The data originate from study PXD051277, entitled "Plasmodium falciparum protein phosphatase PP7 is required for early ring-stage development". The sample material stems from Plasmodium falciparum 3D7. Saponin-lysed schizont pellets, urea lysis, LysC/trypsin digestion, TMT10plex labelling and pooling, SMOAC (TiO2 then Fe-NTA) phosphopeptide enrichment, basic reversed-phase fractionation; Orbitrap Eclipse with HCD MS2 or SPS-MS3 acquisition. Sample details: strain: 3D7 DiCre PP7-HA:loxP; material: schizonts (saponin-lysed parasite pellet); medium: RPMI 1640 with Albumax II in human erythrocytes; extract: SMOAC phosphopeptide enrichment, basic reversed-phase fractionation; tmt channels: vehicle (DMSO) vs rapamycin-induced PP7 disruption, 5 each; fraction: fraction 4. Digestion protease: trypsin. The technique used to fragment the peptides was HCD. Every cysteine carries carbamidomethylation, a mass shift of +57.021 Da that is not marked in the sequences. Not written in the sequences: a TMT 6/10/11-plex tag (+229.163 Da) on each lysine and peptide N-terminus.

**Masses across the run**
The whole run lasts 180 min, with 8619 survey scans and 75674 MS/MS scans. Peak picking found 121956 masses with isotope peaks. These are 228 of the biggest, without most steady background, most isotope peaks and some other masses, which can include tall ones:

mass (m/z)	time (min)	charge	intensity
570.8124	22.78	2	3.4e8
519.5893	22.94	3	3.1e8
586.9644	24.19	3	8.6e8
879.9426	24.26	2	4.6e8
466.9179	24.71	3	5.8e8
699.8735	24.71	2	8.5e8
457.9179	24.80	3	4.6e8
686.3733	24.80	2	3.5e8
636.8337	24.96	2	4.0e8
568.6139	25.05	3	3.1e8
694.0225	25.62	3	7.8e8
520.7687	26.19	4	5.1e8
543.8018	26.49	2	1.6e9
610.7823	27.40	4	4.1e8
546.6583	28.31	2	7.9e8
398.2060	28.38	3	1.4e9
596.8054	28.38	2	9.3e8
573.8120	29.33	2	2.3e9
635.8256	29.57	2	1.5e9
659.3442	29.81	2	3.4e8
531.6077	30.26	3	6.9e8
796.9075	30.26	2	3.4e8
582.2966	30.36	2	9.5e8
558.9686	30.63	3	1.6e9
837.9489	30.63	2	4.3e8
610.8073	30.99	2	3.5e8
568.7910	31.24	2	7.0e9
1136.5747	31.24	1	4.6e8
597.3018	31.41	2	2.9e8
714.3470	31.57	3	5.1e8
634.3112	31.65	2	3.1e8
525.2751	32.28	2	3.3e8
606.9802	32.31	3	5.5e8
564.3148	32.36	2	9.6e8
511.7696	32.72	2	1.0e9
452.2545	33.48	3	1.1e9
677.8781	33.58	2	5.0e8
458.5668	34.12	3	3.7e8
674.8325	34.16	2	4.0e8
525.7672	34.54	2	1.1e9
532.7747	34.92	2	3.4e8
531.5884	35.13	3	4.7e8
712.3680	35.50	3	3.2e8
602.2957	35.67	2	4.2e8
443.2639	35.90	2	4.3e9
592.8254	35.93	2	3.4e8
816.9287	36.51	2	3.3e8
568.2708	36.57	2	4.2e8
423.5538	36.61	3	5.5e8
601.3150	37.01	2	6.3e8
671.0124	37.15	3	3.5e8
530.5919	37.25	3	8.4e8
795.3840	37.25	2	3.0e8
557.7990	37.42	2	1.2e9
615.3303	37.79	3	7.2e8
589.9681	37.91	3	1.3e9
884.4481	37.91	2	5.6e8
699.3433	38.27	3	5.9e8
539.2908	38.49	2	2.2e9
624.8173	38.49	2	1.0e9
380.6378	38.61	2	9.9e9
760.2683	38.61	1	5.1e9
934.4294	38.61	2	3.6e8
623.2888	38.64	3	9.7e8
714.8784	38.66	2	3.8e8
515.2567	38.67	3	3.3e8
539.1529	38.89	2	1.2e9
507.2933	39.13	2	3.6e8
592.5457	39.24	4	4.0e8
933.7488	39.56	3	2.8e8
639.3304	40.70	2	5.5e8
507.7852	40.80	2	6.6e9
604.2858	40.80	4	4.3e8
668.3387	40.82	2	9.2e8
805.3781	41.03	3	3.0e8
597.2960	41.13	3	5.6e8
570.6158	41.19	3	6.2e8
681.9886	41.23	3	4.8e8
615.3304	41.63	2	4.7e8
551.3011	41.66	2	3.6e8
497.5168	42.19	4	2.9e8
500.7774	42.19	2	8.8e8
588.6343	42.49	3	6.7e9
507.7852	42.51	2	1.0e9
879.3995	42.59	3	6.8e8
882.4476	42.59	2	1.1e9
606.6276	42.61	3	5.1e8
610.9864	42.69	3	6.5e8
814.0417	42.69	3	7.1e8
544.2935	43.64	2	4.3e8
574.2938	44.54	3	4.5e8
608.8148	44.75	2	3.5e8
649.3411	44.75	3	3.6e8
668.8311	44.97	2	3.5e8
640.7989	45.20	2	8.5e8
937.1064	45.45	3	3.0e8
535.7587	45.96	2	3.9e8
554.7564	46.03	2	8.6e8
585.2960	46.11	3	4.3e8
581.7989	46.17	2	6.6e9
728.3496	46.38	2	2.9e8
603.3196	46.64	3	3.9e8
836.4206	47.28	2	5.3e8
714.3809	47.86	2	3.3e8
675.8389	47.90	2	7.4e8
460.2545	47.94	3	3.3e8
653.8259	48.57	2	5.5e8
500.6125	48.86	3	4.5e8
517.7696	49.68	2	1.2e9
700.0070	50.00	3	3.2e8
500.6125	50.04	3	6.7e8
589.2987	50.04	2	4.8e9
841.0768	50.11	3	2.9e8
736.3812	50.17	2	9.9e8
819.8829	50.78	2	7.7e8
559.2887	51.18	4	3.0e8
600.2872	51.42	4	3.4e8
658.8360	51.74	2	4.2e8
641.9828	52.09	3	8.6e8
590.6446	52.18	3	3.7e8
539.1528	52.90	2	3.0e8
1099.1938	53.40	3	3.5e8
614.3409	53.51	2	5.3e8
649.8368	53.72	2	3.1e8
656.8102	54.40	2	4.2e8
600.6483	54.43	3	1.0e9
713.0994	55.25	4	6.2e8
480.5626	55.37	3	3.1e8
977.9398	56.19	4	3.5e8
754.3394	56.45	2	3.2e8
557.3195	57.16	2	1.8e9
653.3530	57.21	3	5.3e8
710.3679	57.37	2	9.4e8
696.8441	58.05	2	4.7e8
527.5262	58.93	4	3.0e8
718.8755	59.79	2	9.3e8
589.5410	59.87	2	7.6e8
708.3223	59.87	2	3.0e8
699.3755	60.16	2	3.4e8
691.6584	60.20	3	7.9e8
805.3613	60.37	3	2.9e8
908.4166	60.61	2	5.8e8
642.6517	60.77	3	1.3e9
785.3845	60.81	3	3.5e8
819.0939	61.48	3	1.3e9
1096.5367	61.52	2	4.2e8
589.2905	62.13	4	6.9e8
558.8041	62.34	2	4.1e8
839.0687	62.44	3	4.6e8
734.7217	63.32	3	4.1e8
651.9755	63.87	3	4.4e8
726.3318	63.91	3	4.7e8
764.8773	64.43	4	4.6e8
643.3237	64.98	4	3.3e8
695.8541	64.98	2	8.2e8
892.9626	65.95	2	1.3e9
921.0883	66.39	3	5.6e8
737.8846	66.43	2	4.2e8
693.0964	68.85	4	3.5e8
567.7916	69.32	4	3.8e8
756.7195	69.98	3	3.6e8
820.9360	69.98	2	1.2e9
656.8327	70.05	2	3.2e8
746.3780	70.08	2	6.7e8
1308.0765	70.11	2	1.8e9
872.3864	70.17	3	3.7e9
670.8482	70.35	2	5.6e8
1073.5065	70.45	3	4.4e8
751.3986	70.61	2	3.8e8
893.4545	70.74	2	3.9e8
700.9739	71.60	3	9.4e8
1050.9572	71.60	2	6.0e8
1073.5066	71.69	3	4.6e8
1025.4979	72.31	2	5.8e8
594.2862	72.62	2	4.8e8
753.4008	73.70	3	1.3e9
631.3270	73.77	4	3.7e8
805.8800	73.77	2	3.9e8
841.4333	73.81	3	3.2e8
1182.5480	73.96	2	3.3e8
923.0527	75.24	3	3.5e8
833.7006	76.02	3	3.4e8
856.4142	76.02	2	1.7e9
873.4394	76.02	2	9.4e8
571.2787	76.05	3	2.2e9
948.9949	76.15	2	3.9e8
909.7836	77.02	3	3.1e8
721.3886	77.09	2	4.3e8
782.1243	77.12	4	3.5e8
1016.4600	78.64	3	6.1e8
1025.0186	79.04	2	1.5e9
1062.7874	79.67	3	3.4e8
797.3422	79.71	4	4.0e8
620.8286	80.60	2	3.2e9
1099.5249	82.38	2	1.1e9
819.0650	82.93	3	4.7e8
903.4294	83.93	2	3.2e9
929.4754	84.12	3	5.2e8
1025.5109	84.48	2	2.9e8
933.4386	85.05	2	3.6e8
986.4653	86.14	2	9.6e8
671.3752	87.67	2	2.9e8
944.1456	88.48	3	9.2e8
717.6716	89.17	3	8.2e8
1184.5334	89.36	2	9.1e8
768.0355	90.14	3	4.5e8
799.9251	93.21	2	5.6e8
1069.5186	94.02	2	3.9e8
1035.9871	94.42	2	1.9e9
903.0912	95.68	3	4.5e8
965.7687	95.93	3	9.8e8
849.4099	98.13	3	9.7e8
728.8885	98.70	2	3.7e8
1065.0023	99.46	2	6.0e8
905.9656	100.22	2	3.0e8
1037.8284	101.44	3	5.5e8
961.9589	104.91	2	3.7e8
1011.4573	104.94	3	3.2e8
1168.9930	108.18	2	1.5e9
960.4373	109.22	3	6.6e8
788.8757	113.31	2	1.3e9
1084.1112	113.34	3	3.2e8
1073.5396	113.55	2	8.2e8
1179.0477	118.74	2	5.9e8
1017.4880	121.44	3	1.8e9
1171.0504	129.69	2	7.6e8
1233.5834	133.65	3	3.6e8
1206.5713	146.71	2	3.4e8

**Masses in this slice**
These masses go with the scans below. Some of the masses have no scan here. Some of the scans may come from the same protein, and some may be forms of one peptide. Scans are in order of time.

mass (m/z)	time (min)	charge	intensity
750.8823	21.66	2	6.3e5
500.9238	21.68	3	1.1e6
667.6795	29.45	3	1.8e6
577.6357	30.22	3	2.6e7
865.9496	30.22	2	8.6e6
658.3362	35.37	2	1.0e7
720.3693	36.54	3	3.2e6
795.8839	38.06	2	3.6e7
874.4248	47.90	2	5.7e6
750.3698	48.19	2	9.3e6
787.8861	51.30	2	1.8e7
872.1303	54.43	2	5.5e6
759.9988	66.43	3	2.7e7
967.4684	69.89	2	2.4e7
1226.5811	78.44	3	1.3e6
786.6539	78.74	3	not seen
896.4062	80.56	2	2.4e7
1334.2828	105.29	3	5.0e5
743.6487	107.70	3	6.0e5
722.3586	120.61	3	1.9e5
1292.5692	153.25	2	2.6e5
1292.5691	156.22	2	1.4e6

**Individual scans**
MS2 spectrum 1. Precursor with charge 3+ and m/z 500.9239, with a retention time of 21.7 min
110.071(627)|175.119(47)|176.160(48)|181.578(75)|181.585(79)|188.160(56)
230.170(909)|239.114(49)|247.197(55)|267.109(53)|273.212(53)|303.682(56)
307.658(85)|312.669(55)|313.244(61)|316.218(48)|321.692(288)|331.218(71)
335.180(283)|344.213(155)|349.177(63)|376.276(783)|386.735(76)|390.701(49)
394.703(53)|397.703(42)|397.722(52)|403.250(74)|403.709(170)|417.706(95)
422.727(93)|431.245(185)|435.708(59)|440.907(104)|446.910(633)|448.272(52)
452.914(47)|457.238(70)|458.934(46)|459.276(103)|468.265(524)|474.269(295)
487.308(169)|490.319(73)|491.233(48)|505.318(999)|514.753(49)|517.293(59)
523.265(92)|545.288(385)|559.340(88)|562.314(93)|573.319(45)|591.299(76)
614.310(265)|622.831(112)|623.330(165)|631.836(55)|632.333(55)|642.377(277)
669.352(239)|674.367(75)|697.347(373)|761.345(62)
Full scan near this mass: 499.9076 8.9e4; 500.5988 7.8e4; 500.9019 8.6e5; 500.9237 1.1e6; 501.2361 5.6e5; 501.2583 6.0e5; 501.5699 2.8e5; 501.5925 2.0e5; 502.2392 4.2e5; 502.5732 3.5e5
Candidate: TQNRDS(ph)NK
Assignment confidence: 99%
Close rivals: -
Source protein: Atypical protein kinase, ABC-1 family, putative (PF3D7_1414500, A0A144A1E4)
Peaks accounted for: 230.170: intact tag | 331.218: b(1) | 376.276: y(1) | 422.727: b(5)++ | 457.238: b(6)-H3PO4++ | 459.276: b(2) | 468.265: precursor-H3PO4+++ | 490.319: y(2) | 559.340: y(3)-H3PO4 | 573.319: b(3) | 674.367: y(4)-H3PO4

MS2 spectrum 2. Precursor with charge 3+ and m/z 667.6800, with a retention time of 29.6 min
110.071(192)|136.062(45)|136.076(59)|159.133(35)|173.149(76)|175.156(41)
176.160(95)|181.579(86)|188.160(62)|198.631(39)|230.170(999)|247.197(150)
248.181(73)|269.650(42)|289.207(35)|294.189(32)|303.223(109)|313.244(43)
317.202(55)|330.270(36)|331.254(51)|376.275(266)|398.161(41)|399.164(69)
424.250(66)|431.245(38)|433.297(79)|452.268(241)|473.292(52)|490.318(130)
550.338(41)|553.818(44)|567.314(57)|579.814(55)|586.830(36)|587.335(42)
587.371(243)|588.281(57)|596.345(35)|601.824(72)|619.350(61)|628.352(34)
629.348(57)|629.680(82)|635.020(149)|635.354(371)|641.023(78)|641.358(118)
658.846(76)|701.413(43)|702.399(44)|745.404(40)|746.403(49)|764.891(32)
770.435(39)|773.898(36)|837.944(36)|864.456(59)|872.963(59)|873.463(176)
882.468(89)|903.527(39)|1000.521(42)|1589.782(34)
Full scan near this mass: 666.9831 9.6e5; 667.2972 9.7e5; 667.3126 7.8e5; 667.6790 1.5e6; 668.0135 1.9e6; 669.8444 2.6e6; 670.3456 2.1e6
Candidate: SNKDTES(ph)NPNK
Assignment confidence: 95%
Close rivals: -
Source protein: Atypical protein kinase, ABC-1 family, putative (PF3D7_1414500, A0A144A1E4)
Peaks accounted for: 230.170: intact tag | 289.207: a(1) | 294.189: y(3)++ | 317.202: b(1) | 376.275: y(1) | 431.245: b(2) | 452.268: b(4)++ | 473.292: y(2)-NH3 | 490.318: y(2) | 567.314: b(6)++ | 587.335: internal NKD | 587.371: y(3) | 601.824: b(7)-H3PO4++ | 635.020: precursor-H3PO4+++ | 658.846: b(8)-H3PO4++ | 701.413: y(4) | 770.435: y(5)-H3PO4 | 903.527: b(4) | 1000.521: y(7)-H3PO4

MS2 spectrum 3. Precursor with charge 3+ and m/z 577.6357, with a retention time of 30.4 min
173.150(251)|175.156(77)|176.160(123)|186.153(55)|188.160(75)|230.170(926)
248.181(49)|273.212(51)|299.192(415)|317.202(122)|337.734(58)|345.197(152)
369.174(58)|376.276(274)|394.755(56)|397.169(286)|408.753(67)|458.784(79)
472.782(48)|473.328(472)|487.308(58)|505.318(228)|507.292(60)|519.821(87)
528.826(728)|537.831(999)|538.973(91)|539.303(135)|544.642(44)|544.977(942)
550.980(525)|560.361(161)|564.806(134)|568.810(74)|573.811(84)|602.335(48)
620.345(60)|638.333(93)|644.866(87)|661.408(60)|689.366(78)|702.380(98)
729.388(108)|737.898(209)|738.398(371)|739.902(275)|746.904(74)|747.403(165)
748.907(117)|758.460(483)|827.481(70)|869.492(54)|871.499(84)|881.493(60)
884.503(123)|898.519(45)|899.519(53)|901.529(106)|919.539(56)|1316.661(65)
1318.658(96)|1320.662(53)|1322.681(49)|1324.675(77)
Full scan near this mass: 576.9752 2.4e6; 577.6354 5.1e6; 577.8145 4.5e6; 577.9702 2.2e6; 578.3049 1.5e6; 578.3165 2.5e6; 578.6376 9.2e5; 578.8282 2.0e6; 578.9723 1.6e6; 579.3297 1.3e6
Candidate: DKNQS(ph)DEK
Assignment confidence: 99%
Close rivals: -
Source protein: Atypical protein kinase, ABC-1 family, putative (PF3D7_1414500, A0A144A1E4)
Peaks accounted for: 230.170: intact tag | 317.202: a(1) | 345.197: b(1) | 376.276: y(1) | 408.753: b(3)++ | 472.782: b(4)++ | 487.308: y(2)-H2O | 505.318: y(2) | 507.292: b(5)-H3PO4++ | 544.977: precursor-H3PO4+++ | 564.806: b(6)-H3PO4++ | 602.335: y(3)-H2O | 620.345: y(3) | 644.866: y(7)-H3PO4++ | 689.366: y(4)-H3PO4

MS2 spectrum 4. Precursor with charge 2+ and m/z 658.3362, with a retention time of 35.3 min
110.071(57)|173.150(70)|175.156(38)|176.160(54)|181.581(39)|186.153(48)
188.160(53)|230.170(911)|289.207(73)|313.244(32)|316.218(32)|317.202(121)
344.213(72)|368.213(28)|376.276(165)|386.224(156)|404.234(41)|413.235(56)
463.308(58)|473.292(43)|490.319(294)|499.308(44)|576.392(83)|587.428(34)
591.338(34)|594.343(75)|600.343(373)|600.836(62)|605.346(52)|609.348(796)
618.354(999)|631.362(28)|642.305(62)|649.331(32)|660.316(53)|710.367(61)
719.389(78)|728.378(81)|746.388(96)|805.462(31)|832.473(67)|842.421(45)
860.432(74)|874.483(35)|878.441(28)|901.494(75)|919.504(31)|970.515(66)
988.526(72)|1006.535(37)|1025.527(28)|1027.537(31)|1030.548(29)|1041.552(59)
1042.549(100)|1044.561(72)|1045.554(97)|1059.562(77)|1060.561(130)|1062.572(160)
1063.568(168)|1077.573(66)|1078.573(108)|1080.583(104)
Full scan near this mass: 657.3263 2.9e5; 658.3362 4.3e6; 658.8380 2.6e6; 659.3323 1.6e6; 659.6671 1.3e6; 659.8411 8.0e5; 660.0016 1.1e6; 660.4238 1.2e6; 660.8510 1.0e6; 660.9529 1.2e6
Candidate: SS(ph)LNDNK
Assignment confidence: 50%
Close rivals: SS(ph)INDNK (50%)
These differ only by I and L, which have the same mass.
Source protein: Atypical protein kinase, ABC-1 family, putative (PF3D7_1414500, A0A144A1E4)
Peaks accounted for, taking the likeliest candidate: 230.170: intact tag | 289.207: a(1) | 317.202: b(1) | 376.276: y(1) | 386.224: b(2)-H3PO4 | 473.292: y(2)-NH3 | 490.319: y(2) | 499.308: b(3)-H3PO4 | 605.346: y(3) | 609.348: precursor-H3PO4++ | 649.331: precursor-H2O++ | 719.389: y(4) | 728.378: b(5)-H3PO4 | 832.473: y(5) | 842.421: b(6)-H3PO4 | 901.494: y(6)-H3PO4

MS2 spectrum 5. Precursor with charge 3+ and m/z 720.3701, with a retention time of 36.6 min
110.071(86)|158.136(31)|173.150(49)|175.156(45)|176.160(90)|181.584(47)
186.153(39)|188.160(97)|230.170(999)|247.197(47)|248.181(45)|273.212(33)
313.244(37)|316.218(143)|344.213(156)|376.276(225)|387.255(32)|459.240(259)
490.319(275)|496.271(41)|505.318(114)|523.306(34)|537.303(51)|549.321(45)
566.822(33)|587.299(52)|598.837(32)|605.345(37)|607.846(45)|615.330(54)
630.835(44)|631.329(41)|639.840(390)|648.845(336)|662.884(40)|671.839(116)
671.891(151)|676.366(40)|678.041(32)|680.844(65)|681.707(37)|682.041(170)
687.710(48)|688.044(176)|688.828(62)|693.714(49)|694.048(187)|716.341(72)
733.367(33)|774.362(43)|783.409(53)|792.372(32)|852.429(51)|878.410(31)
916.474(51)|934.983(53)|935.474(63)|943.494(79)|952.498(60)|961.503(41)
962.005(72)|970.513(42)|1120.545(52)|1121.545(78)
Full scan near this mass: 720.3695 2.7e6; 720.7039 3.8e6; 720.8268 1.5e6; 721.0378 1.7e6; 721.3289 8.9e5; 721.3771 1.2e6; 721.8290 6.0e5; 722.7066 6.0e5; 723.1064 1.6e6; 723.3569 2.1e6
Candidate: NDQEKSS(ph)LNDNK
Assignment confidence: 70%
Close rivals: NDQEKS(ph)SLNDNK (30%)
Localization is not certain.
Source protein: Atypical protein kinase, ABC-1 family, putative (PF3D7_1414500, A0A144A1E4)
Peaks accounted for, taking the likeliest candidate: 230.170: intact tag | 316.218: a(1) | 344.213: b(1) | 376.276: y(1) | 459.240: b(2) | 490.319: y(2) | 537.303: b(5)++ | 587.299: b(3) | 605.345: y(3) | 615.330: b(7)-H3PO4++ | 687.710: precursor-H3PO4+++ | 716.341: b(4)

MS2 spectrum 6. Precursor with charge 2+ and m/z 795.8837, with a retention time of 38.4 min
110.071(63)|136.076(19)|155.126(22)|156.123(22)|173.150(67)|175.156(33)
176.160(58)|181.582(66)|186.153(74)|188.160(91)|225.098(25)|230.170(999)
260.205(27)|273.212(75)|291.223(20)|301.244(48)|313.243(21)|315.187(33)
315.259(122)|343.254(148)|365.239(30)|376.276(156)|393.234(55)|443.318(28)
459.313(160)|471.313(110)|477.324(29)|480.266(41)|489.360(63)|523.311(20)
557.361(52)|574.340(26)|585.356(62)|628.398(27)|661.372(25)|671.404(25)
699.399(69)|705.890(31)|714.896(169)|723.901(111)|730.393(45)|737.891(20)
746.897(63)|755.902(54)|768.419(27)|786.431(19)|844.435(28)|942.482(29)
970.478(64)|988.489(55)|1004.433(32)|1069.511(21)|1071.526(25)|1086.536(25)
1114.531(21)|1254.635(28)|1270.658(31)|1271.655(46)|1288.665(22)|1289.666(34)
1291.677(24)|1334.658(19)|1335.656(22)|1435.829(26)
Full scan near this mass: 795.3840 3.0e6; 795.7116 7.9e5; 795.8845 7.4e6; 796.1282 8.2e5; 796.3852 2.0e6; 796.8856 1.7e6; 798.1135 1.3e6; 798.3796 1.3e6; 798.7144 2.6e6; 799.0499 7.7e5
Candidate: LQNNSS(ph)DM(ox)K
Assignment confidence: 95%
Close rivals: -
Source protein: Atypical protein kinase, ABC-1 family, putative (PF3D7_1414500, A0A144A1E4)
Peaks accounted for: 230.170: intact tag | 315.259: a(1) | 343.254: b(1) | 376.276: y(1) | 443.318: a(2) | 459.313: y(2)-CH4SO | 471.313: b(2) | 523.311: y(2) | 557.361: a(3) | 574.340: y(3)-CH4SO | 585.356: b(3) | 671.404: a(4) | 699.399: b(4) | 746.897: precursor-H3PO4++ | 768.419: b(5)-H2O | 786.431: b(5) | 970.478: b(7)-H3PO4

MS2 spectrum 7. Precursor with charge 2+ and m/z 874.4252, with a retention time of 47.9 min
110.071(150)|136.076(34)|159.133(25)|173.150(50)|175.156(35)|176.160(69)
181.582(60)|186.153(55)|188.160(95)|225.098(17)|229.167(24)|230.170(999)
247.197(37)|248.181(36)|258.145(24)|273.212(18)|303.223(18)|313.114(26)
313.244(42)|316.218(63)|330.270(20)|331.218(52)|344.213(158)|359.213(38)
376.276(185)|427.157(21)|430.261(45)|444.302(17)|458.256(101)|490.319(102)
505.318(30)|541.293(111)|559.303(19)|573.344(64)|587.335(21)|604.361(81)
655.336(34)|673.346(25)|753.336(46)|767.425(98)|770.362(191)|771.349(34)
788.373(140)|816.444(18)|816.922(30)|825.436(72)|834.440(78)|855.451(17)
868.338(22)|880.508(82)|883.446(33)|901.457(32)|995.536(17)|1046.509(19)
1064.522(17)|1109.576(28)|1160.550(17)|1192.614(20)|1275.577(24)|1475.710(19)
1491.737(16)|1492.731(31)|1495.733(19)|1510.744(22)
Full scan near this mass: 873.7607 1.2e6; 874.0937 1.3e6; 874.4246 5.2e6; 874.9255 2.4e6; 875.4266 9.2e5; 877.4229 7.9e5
Candidate: NNT(ph)NDIYNNK
Assignment confidence: 99%
Close rivals: -
Source protein: PI31 domain-containing protein, putative (PF3D7_1010100, Q8IJU4)
Peaks accounted for: 136.076: immonium Y | 230.170: intact tag | 316.218: a(1) | 344.213: b(1) | 376.276: y(1) | 430.261: a(2) | 458.256: b(2) | 490.319: y(2) | 541.293: b(3)-H3PO4 | 587.335: y(3)-NH3 | 604.361: y(3) | 655.336: b(4)-H3PO4 | 767.425: y(4) | 770.362: b(5)-H3PO4 | 825.436: precursor-H3PO4++ | 868.338: b(5) | 880.508: y(5) | 883.446: b(6)-H3PO4 | 995.536: y(6) | 1046.509: b(7)-H3PO4 | 1109.576: y(7) | 1160.550: b(8)-H3PO4 | 1192.614: y(8)-H3PO4

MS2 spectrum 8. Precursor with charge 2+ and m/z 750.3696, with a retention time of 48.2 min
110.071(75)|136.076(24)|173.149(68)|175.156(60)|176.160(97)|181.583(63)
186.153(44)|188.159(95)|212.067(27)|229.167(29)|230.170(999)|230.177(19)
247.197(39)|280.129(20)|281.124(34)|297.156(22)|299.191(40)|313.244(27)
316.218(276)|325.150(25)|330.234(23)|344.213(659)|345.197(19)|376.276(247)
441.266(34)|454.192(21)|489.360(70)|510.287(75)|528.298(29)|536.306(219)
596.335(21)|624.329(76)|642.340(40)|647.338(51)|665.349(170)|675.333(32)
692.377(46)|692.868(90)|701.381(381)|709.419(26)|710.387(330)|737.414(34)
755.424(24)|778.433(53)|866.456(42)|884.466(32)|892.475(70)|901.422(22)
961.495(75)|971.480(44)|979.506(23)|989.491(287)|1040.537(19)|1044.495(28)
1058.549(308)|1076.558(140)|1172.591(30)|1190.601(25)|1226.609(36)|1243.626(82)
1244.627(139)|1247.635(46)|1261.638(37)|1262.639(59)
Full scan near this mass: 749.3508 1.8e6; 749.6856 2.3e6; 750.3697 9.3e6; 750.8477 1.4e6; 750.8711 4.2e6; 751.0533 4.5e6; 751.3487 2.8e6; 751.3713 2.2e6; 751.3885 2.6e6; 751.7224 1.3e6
Candidate: NPS(ph)NIECK
Assignment confidence: 99%
Close rivals: -
Source protein: Atypical protein kinase, ABC-1 family, putative (PF3D7_1414500, A0A144A1E4)
Peaks accounted for: 230.170: intact tag | 316.218: a(1) | 344.213: b(1) | 376.276: y(1) | 441.266: b(2) | 510.287: b(3)-H3PO4 | 536.306: y(2) | 624.329: b(4)-H3PO4 | 647.338: y(3)-H2O | 665.349: y(3) | 701.381: precursor-H3PO4++ | 737.414: b(5)-H3PO4 | 778.433: y(4) | 866.456: b(6)-H3PO4 | 892.475: y(5) | 961.495: y(6)-H3PO4 | 1058.549: y(7)-H3PO4

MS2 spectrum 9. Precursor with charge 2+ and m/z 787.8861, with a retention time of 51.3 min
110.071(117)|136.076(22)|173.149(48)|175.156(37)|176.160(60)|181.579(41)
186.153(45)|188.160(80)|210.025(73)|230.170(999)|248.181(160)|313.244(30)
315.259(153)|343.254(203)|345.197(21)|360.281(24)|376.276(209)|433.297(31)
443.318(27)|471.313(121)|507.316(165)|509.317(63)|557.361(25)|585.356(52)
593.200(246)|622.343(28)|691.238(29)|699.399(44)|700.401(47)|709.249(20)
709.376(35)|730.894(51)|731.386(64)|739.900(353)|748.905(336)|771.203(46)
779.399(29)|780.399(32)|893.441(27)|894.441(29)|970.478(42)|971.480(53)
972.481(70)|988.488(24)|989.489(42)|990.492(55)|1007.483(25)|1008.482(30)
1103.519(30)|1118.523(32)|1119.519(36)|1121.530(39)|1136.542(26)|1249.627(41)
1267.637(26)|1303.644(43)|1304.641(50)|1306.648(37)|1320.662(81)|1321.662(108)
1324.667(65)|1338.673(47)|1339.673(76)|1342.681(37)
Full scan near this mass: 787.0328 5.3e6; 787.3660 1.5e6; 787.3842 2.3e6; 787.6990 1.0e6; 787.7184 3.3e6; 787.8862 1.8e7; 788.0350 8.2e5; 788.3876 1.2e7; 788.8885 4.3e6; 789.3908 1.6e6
Against scan 6, the neutral mass is about 16.00 Da lighter. Recurring here: scan 6's b(1), b(2), b(3), b(4) and y(1). Shifted by that mass: that scan's y(2) to 507.316.
Candidate: LQNNS(ph)SDMK
Assignment confidence: 90%
Close rivals: LQNNSS(ph)DMK (10%)
Localization is not certain.
Source protein: Atypical protein kinase, ABC-1 family, putative (PF3D7_1414500, A0A144A1E4)
Peaks accounted for, taking the likeliest candidate: 230.170: intact tag | 315.259: a(1) | 343.254: b(1) | 376.276: y(1) | 443.318: a(2) | 471.313: b(2) | 507.316: y(2) | 557.361: a(3) | 585.356: b(3) | 622.343: y(3) | 699.399: b(4) | 709.376: y(4) | 970.478: b(7)-H3PO4

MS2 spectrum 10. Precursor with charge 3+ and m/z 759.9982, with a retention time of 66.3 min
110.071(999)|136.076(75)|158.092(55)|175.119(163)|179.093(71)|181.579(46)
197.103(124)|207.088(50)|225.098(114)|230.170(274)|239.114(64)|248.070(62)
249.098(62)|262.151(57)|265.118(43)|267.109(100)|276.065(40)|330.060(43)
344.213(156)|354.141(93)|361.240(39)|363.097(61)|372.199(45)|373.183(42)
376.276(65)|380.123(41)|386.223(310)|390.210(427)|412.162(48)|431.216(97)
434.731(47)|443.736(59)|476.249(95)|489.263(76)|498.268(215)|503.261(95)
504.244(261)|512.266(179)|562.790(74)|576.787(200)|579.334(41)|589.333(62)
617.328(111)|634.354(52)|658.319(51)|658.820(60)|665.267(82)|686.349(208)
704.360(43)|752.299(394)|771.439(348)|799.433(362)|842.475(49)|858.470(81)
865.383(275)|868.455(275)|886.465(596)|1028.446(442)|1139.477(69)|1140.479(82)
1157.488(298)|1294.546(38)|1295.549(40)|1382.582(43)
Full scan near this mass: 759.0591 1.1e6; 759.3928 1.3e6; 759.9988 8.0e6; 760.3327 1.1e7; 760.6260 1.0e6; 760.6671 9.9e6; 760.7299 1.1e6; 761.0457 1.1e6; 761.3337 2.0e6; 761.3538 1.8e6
Candidate: NCLS(ph)ISHEYISCDQSR
Assignment confidence: 55%
Close rivals: NCLSIS(ph)HEYISCDQSR (45%)
Localization is not certain.
Source protein: Atypical protein kinase, ABC-1 family, putative (PF3D7_1414500, A0A144A1E4)
Peaks accounted for, taking the likeliest candidate: 110.071: immonium H | 136.076: immonium Y | 158.092: y(1)-NH3 | 175.119: y(1) | 197.103: internal SH-CO | 207.088: internal SH-H2O | 225.098: internal SH | 230.170: intact tag | 239.114: internal HE-CO | 248.070: internal SC | 249.098: internal HE-H2O | 262.151: y(2) | 267.109: internal HE | 276.065: internal CD | 344.213: b(1) | 354.141: internal SHE | 363.097: internal SCD | 372.199: y(3)-H2O | 373.183: y(3)-NH3 | 390.210: y(3) | 476.249: a(2) | 504.244: b(2) | 512.266: b(7)-H3PO4++ | 576.787: b(8)-H3PO4++ | 589.333: a(3) | 617.328: b(3) | 658.319: b(9)-H3PO4++ | 658.820: b(9)-H3PO4++ M+1 | 665.267: y(5) | 686.349: b(4)-H3PO4 | 752.299: y(6) | 799.433: b(5)-H3PO4 | 865.383: y(7) | 886.465: b(6)-H3PO4 | 1028.446: y(8) | 1139.477: y(9)-H2O | 1140.479: y(9)-H2O M+1 | 1157.488: y(9) | 1294.546: y(10) | 1295.549: y(10) M+1

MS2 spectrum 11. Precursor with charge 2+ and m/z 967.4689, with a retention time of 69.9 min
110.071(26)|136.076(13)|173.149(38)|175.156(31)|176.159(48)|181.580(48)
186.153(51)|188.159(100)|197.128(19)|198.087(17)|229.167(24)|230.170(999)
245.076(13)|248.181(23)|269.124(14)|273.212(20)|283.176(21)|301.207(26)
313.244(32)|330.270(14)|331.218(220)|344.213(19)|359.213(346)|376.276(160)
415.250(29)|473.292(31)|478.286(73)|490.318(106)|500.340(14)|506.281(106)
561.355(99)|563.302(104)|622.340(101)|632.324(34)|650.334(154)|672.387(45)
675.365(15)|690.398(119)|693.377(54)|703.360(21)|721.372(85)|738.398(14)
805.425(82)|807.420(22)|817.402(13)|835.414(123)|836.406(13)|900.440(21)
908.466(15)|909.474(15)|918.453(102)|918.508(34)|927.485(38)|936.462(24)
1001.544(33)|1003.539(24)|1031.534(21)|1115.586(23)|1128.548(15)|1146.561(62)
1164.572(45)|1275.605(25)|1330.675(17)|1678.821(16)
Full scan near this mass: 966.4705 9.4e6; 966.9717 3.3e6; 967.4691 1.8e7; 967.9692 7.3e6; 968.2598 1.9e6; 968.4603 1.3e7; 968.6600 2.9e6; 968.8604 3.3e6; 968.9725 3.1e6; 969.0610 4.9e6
Candidate: EFGSANT(ph)IDEANK
Assignment confidence: 99%
Close rivals: -
Source protein: Atypical protein kinase, ABC-1 family, putative (PF3D7_1414500, A0A144A1E4)
Peaks accounted for: 230.170: intact tag | 245.076: internal DE | 331.218: a(1) | 359.213: b(1) | 376.276: y(1) | 473.292: y(2)-NH3 | 478.286: a(2) | 490.318: y(2) | 506.281: b(2) | 561.355: y(3) | 563.302: b(3) | 622.340: a(4) | 632.324: b(4)-H2O | 650.334: b(4) | 672.387: y(4)-H2O | 690.398: y(4) | 693.377: a(5) | 703.360: b(5)-H2O | 721.372: b(5) | 805.425: y(5) | 807.420: a(6) | 817.402: b(6)-H2O | 835.414: b(6) | 918.453: b(7)-H3PO4 | 918.508: y(6) | 1001.544: y(7)-H3PO4 | 1031.534: b(8)-H3PO4 | 1115.586: y(8)-H3PO4 | 1146.561: b(9)-H3PO4 | 1275.605: b(10)-H3PO4 | 1330.675: y(11)-H3PO4

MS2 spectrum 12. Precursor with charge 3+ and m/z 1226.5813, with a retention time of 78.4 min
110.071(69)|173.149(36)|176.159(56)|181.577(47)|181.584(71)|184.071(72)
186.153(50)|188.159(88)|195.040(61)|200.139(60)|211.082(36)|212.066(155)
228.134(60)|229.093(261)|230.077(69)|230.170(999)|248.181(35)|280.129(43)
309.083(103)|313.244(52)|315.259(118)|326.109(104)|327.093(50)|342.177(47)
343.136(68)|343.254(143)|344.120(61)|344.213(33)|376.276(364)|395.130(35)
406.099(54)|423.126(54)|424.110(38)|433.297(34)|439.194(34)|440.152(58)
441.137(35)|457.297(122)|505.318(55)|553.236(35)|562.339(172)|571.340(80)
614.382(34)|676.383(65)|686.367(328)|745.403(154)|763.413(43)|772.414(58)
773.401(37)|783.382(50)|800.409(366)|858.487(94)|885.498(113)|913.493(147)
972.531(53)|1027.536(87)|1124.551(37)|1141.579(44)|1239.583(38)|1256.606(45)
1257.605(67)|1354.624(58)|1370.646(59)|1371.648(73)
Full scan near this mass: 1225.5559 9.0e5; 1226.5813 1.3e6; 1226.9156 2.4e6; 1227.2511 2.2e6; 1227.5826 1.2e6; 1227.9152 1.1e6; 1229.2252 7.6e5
Candidate: INNDNINNDNINNNNIVNNNNNIS(ph)NGEK
Assignment confidence: 99%
Close rivals: -
Source protein: Atypical protein kinase, ABC-1 family, putative (PF3D7_1414500, A0A144A1E4)
Peaks accounted for: 200.139: internal NI-CO | 228.134: internal NI | 229.093: internal NN | 230.077: internal ND | 230.170: intact tag | 315.259: a(1) | 342.177: internal NIN | 343.136: internal NNN | 343.254: b(1) | 344.120: internal NND | 376.276: y(1) | 395.130: internal NIS(ph) | 457.297: b(2) | 505.318: y(2) | 562.339: y(3) | 571.340: b(3) | 676.383: y(4) | 686.367: b(4) | 745.403: y(5)-H3PO4 | 772.414: a(5) | 783.382: b(5)-NH3 | 800.409: b(5) | 858.487: y(6)-H3PO4 | 885.498: a(6) | 913.493: b(6) | 972.531: y(7)-H3PO4 | 1027.536: b(7) | 1124.551: b(8)-NH3 | 1141.579: b(8) | 1239.583: b(9)-NH3 | 1256.606: b(9) | 1257.605: b(9) M+1 | 1370.646: b(10) | 1371.648: b(10) M+1

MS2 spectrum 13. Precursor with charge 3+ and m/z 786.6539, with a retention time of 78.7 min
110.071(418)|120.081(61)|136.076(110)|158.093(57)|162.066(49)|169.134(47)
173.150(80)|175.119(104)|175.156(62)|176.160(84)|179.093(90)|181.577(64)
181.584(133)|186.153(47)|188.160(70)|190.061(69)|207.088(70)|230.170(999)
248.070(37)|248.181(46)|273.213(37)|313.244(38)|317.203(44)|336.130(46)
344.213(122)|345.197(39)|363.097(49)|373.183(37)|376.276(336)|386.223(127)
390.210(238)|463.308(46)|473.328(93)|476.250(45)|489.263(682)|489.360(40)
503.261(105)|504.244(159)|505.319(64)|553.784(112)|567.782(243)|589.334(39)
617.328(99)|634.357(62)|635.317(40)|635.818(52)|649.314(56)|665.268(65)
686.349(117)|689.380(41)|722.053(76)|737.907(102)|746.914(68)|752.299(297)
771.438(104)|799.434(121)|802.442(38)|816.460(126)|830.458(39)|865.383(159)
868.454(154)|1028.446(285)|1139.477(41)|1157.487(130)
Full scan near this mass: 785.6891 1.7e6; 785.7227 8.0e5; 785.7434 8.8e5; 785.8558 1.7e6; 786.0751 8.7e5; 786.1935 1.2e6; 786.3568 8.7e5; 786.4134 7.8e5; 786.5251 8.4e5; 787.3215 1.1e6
Candidate: NCLS(ph)IS(ph)HEYISCDQSR
Assignment confidence: 99%
Close rivals: -
Source protein: Atypical protein kinase, ABC-1 family, putative (PF3D7_1414500, A0A144A1E4)
Peaks accounted for: 110.071: immonium H | 136.076: immonium Y | 158.093: y(1)-NH3 | 175.119: y(1) | 230.170: intact tag | 344.213: b(1) | 363.097: internal SCD | 373.183: y(3)-NH3 | 390.210: y(3) | 476.250: a(2) | 504.244: b(2) | 589.334: a(3) | 617.328: b(3) | 665.268: y(5) | 686.349: b(4)-H3PO4 | 752.299: y(6) | 799.434: b(5)-H3PO4 | 865.383: y(7) | 1028.446: y(8) | 1139.477: y(9)-H2O | 1157.487: y(9)

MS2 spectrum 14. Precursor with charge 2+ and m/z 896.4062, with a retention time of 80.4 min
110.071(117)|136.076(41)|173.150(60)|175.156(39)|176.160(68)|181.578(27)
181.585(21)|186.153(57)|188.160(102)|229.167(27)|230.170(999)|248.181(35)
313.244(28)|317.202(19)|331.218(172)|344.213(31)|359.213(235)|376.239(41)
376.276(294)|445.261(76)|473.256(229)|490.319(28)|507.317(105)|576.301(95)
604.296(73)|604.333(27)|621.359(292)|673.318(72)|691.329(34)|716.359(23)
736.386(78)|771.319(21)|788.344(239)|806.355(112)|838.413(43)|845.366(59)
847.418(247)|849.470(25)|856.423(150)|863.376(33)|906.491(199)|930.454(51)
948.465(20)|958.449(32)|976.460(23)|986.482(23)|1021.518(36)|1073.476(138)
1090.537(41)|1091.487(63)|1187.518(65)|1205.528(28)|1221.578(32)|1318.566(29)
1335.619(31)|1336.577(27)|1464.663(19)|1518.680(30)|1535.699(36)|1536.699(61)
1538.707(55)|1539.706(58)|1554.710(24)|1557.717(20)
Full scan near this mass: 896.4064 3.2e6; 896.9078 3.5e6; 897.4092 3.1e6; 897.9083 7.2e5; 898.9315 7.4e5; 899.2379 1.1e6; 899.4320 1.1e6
Candidate: ENMS(ph)DGLDNMK
Assignment confidence: 99%
Close rivals: -
Source protein: Atypical protein kinase, ABC-1 family, putative (PF3D7_1414500, A0A144A1E4)
Peaks accounted for: 230.170: intact tag | 331.218: a(1) | 359.213: b(1) | 376.276: y(1) | 445.261: a(2) | 473.256: b(2) | 507.317: y(2) | 576.301: a(3) | 604.296: b(3) | 604.333: y(3)-NH3 | 621.359: y(3) | 673.318: b(4)-H3PO4 | 736.386: y(4) | 788.344: b(5)-H3PO4 | 845.366: b(6)-H3PO4 | 847.418: precursor-H3PO4++ | 849.470: y(5) | 906.491: y(6) | 958.449: b(7)-H3PO4 | 1021.518: y(7) | 1073.476: b(8)-H3PO4 | 1090.537: y(8)-H3PO4 | 1187.518: b(9)-H3PO4 | 1221.578: y(9)-H3PO4 | 1318.566: b(10)-H3PO4 | 1335.619: y(10)-H3PO4

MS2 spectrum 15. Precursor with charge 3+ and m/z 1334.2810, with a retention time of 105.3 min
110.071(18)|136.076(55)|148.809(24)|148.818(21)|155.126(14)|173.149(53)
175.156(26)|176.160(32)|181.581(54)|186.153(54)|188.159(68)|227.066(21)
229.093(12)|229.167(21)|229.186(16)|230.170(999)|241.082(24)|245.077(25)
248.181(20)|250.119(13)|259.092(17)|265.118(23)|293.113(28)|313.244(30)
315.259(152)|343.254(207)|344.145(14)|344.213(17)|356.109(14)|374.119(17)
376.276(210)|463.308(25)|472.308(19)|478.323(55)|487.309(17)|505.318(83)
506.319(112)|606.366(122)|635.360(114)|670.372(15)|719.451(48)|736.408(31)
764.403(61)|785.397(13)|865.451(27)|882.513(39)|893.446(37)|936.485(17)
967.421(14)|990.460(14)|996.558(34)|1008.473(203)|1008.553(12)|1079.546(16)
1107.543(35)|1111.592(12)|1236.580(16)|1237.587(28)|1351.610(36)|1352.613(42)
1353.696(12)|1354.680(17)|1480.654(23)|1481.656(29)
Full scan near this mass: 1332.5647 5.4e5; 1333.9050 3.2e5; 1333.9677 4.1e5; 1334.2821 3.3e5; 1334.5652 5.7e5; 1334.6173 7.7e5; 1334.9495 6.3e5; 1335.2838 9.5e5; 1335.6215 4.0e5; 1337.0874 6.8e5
Candidate: LYEEEDVEDEVADDNKT(ph)DNENNYITEK
Assignment confidence: 99%
Close rivals: -
Source protein: Atypical protein kinase, ABC-1 family, putative (PF3D7_1414500, A0A144A1E4)
Peaks accounted for: 136.076: immonium Y | 227.066: internal ED-H2O | 229.093: internal NN | 230.170: intact tag | 241.082: internal EE-H2O | 245.077: internal ED | 259.092: internal EE | 265.118: internal YE-CO | 293.113: internal YE | 315.259: a(1) | 343.254: b(1) | 344.145: internal EDV | 356.109: internal EED-H2O | 374.119: internal EED | 376.276: y(1) | 472.308: internal NK | 478.323: a(2) | 487.309: y(2)-H2O | 505.318: y(2) | 506.319: b(2) | 606.366: y(3) | 635.360: b(3) | 719.451: y(4) | 736.408: a(4) | 764.403: b(4) | 865.451: a(5) | 882.513: y(5) | 893.446: b(5) | 990.460: b(6)-H2O | 996.558: y(6) | 1008.473: b(6) | 1079.546: a(7) | 1107.543: b(7) | 1236.580: b(8) | 1351.610: b(9) | 1352.613: b(9) M+1 | 1353.696: y(9) | 1480.654: b(10) | 1481.656: b(10) M+1

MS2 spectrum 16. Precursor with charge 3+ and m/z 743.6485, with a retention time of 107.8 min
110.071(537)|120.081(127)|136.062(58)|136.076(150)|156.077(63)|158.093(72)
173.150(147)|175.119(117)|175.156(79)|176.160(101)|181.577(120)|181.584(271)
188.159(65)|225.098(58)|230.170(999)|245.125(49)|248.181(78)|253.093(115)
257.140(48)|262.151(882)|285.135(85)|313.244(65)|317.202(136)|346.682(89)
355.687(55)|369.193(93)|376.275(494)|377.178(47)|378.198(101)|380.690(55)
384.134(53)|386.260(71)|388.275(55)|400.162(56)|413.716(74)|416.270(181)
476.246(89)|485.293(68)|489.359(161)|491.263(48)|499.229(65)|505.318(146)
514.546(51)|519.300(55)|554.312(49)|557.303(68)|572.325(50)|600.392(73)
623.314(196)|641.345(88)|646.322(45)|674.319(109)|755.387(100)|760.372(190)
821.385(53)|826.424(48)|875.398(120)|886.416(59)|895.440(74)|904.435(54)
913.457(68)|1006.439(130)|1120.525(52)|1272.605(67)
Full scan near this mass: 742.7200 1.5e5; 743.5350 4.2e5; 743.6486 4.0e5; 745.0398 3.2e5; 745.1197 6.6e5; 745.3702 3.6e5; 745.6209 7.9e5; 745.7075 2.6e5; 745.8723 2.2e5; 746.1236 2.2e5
Candidate: SVS(ph)SS(ph)NASLMDHFVDSR at M+1
Assignment confidence: 30%
Close rivals: SVS(ph)SSNAS(ph)LMDHFVDSR at M+1 (25%); SVSS(ph)S(ph)NASLMDHFVDSR at M+1 (15%); SVSS(ph)SNAS(ph)LMDHFVDSR at M+1 (10%)
Localization is not certain.
Source protein: Atypical protein kinase, ABC-1 family, putative (PF3D7_1414500, A0A144A1E4)
Peaks accounted for, taking the likeliest candidate: 110.071: immonium H | 120.081: immonium F | 158.093: y(1)-NH3 | 175.119: y(1) | 230.170: intact tag | 245.125: y(2)-NH3 | 262.151: y(2) | 317.202: b(1) | 377.178: y(3) | 380.690: y(6)++ | 384.134: internal MDH | 388.275: a(2) | 400.162: internal DHF | 416.270: b(2) | 476.246: y(4) | 485.293: b(3)-H3PO4 | 499.229: internal DHFV | 572.325: b(4)-H3PO4 | 623.314: y(5) | 760.372: y(6) | 875.398: y(7) | 1006.439: y(8)

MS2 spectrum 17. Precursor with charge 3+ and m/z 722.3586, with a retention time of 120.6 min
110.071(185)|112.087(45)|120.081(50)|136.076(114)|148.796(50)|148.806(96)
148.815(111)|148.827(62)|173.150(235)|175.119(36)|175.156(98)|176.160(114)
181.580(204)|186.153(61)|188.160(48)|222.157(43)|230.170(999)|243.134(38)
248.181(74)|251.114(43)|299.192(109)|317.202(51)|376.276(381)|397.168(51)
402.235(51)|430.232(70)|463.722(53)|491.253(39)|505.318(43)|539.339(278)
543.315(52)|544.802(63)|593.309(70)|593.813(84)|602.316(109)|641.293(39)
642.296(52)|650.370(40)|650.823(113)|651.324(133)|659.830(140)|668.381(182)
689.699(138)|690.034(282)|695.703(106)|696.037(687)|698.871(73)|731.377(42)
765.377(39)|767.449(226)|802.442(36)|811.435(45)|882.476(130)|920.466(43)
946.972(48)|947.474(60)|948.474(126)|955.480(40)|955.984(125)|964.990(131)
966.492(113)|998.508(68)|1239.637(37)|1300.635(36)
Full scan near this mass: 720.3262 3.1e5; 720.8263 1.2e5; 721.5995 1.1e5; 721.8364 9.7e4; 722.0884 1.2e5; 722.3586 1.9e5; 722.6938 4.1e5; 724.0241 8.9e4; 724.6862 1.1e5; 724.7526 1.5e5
Candidate: S(ph)MIERIEDDVEYK
Assignment confidence: 99%
Close rivals: -
Source protein: Atypical protein kinase, ABC-1 family, putative (PF3D7_1414500, A0A144A1E4)
Peaks accounted for: 112.087: immonium R-NH3 | 136.076: immonium Y | 230.170: intact tag | 376.276: y(1) | 397.168: b(1) | 430.232: b(2)-H3PO4 | 463.722: b(5)++ | 539.339: y(2) | 543.315: b(3)-H3PO4 | 593.309: b(8)-H3PO4++ | 593.813: b(8)-H3PO4++ M+1 | 641.293: b(3) | 642.296: b(8)++ | 650.370: y(3)-H2O | 650.823: b(9)-H3PO4++ | 651.324: b(9)-H3PO4++ M+1 | 668.381: y(3) | 689.699: precursor-H3PO4+++ | 690.034: precursor-H3PO4+++ M+1 | 767.449: y(4) | 882.476: y(5) | 1239.637: y(8) | 1300.635: b(9)-H3PO4

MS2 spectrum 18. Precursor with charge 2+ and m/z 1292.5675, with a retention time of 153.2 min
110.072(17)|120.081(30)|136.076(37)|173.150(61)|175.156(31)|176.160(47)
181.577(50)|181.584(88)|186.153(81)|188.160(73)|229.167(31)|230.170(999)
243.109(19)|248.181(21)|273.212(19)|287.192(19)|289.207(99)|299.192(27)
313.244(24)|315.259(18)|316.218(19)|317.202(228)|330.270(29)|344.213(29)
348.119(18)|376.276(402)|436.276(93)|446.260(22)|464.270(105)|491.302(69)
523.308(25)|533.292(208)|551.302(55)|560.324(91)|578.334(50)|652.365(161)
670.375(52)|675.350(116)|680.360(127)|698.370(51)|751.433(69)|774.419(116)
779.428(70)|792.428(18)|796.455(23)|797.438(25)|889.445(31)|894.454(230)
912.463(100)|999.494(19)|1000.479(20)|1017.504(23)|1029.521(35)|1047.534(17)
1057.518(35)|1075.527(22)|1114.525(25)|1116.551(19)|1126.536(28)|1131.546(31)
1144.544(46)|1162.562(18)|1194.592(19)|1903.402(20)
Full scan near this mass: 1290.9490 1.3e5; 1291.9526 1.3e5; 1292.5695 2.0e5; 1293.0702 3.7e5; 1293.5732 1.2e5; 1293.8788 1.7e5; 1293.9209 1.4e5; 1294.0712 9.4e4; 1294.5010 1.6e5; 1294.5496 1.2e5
Candidate: SFSFVDYS(ph)LNQDVDS(ph)DK
Assignment confidence: 99%
Close rivals: -
Source protein: Atypical protein kinase, ABC-1 family, putative (PF3D7_1414500, A0A144A1E4)
Peaks accounted for: 120.081: immonium F | 136.076: immonium Y | 230.170: intact tag | 243.109: internal NQ | 289.207: a(1) | 317.202: b(1) | 376.276: y(1) | 436.276: a(2) | 446.260: b(2)-H2O | 464.270: b(2) | 491.302: y(2) | 523.308: a(3) | 533.292: b(3)-H2O | 551.302: b(3) | 560.324: y(3)-H3PO4 | 670.375: a(4) | 675.350: y(4)-H3PO4 | 680.360: b(4)-H2O | 698.370: b(4) | 774.419: y(5)-H3PO4 | 779.428: b(5)-H2O | 797.438: b(5) | 889.445: y(6)-H3PO4 | 894.454: b(6)-H2O | 912.463: b(6) | 1017.504: y(7)-H3PO4 | 1047.534: a(7) | 1057.518: b(7)-H2O | 1075.527: b(7) | 1131.546: y(8)-H3PO4 | 1144.544: b(8)-H3PO4

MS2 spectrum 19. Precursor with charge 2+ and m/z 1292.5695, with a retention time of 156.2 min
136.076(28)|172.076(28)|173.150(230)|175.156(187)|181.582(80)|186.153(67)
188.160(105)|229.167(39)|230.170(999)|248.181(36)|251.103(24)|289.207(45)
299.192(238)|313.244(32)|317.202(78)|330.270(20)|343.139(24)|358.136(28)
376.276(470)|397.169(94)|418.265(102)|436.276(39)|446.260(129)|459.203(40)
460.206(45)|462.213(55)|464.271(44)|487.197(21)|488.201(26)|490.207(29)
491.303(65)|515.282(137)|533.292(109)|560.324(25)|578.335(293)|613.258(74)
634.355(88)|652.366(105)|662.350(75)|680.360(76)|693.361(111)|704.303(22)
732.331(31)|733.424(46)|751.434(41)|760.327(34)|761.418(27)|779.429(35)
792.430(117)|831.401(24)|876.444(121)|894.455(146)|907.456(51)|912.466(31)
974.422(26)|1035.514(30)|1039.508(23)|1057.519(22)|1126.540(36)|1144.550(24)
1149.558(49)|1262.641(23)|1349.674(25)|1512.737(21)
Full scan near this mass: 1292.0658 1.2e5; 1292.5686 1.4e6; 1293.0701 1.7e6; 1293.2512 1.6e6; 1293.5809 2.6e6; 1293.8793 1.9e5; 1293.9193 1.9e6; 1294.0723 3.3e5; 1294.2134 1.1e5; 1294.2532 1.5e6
Candidate: S(ph)FSFVDY(ph)SLNQDVDSDK
Assignment confidence: 75%
Close rivals: S(ph)FSFVDYS(ph)LNQDVDSDK (15%)
Localization is not certain.
Source protein: Atypical protein kinase, ABC-1 family, putative (PF3D7_1414500, A0A144A1E4)
Peaks accounted for, taking the likeliest candidate: 136.076: immonium Y | 230.170: intact tag | 358.136: internal NQD | 376.276: y(1) | 397.169: b(1) | 446.260: b(2)-H3PO4 | 491.303: y(2) | 533.292: b(3)-H3PO4 | 560.324: y(3)-H2O | 578.335: y(3) | 613.258: b(3)-H2O | 680.360: b(4)-H3PO4 | 693.361: y(4) | 760.327: b(4)-H2O | 779.429: b(5)-H3PO4 | 792.430: y(5) | 894.455: b(6)-H3PO4 | 907.456: y(6) | 974.422: b(6)-H2O | 1035.514: y(7) | 1149.558: y(8) | 1262.641: y(9) | 1349.674: y(10)

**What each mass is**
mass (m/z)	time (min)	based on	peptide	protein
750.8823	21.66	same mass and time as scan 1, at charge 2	TQNRDS(ph)NK	Atypical protein kinase, ABC-1 family, putative (A0A144A1E4)
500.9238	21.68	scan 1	TQNRDS(ph)NK	Atypical protein kinase, ABC-1 family, putative (A0A144A1E4)
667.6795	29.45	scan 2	SNKDTES(ph)NPNK	Atypical protein kinase, ABC-1 family, putative (A0A144A1E4)
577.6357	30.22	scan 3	DKNQS(ph)DEK	Atypical protein kinase, ABC-1 family, putative (A0A144A1E4)
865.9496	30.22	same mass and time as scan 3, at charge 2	DKNQS(ph)DEK	Atypical protein kinase, ABC-1 family, putative (A0A144A1E4)
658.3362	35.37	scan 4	SS(ph)LNDNK (I or L uncertain)	Atypical protein kinase, ABC-1 family, putative (A0A144A1E4)
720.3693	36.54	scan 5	NDQEKSS(ph)LNDNK (site uncertain)	Atypical protein kinase, ABC-1 family, putative (A0A144A1E4)
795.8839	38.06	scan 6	LQNNSS(ph)DM(ox)K	Atypical protein kinase, ABC-1 family, putative (A0A144A1E4)
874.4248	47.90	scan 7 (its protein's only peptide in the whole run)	NNT(ph)NDIYNNK	PI31 domain-containing protein, putative (Q8IJU4) (rests on one peptide)
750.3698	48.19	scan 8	NPS(ph)NIECK	Atypical protein kinase, ABC-1 family, putative (A0A144A1E4)
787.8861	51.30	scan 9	LQNNS(ph)SDMK (site uncertain)	Atypical protein kinase, ABC-1 family, putative (A0A144A1E4)
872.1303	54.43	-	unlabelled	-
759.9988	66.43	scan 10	NCLS(ph)ISHEYISCDQSR (site uncertain)	Atypical protein kinase, ABC-1 family, putative (A0A144A1E4)
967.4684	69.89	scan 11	EFGSANT(ph)IDEANK	Atypical protein kinase, ABC-1 family, putative (A0A144A1E4)
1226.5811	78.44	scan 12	INNDNINNDNINNNNIVNNNNNIS(ph)NGEK	Atypical protein kinase, ABC-1 family, putative (A0A144A1E4)
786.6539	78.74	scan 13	NCLS(ph)IS(ph)HEYISCDQSR	Atypical protein kinase, ABC-1 family, putative (A0A144A1E4)
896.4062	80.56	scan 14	ENMS(ph)DGLDNMK	Atypical protein kinase, ABC-1 family, putative (A0A144A1E4)
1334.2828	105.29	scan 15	LYEEEDVEDEVADDNKT(ph)DNENNYITEK	Atypical protein kinase, ABC-1 family, putative (A0A144A1E4)
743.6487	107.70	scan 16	SVS(ph)SS(ph)NASLMDHFVDSR at M+1 (site uncertain)	Atypical protein kinase, ABC-1 family, putative (A0A144A1E4)
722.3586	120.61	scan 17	S(ph)MIERIEDDVEYK	Atypical protein kinase, ABC-1 family, putative (A0A144A1E4)
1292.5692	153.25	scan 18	SFSFVDYS(ph)LNQDVDS(ph)DK	Atypical protein kinase, ABC-1 family, putative (A0A144A1E4)
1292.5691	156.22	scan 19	S(ph)FSFVDY(ph)SLNQDVDSDK (site uncertain)	Atypical protein kinase, ABC-1 family, putative (A0A144A1E4)

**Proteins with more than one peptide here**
- Scans 1, 2, 3, 4, 5, 6, 8, 9, 10, 11, 12, 13, 14, 15, 16, 17, 18 and 19: 15 peptides of Atypical protein kinase, ABC-1 family, putative (PF3D7_1414500, A0A144A1E4). These scans cover residues 400-408, 419-435, 454-470, 482-508, 520-527, 600-627, 738-750, 957-964, 1057-1083, 1150-1162, 1255-1265, 1723-1730 and 2527-2538 of its 2758 residues.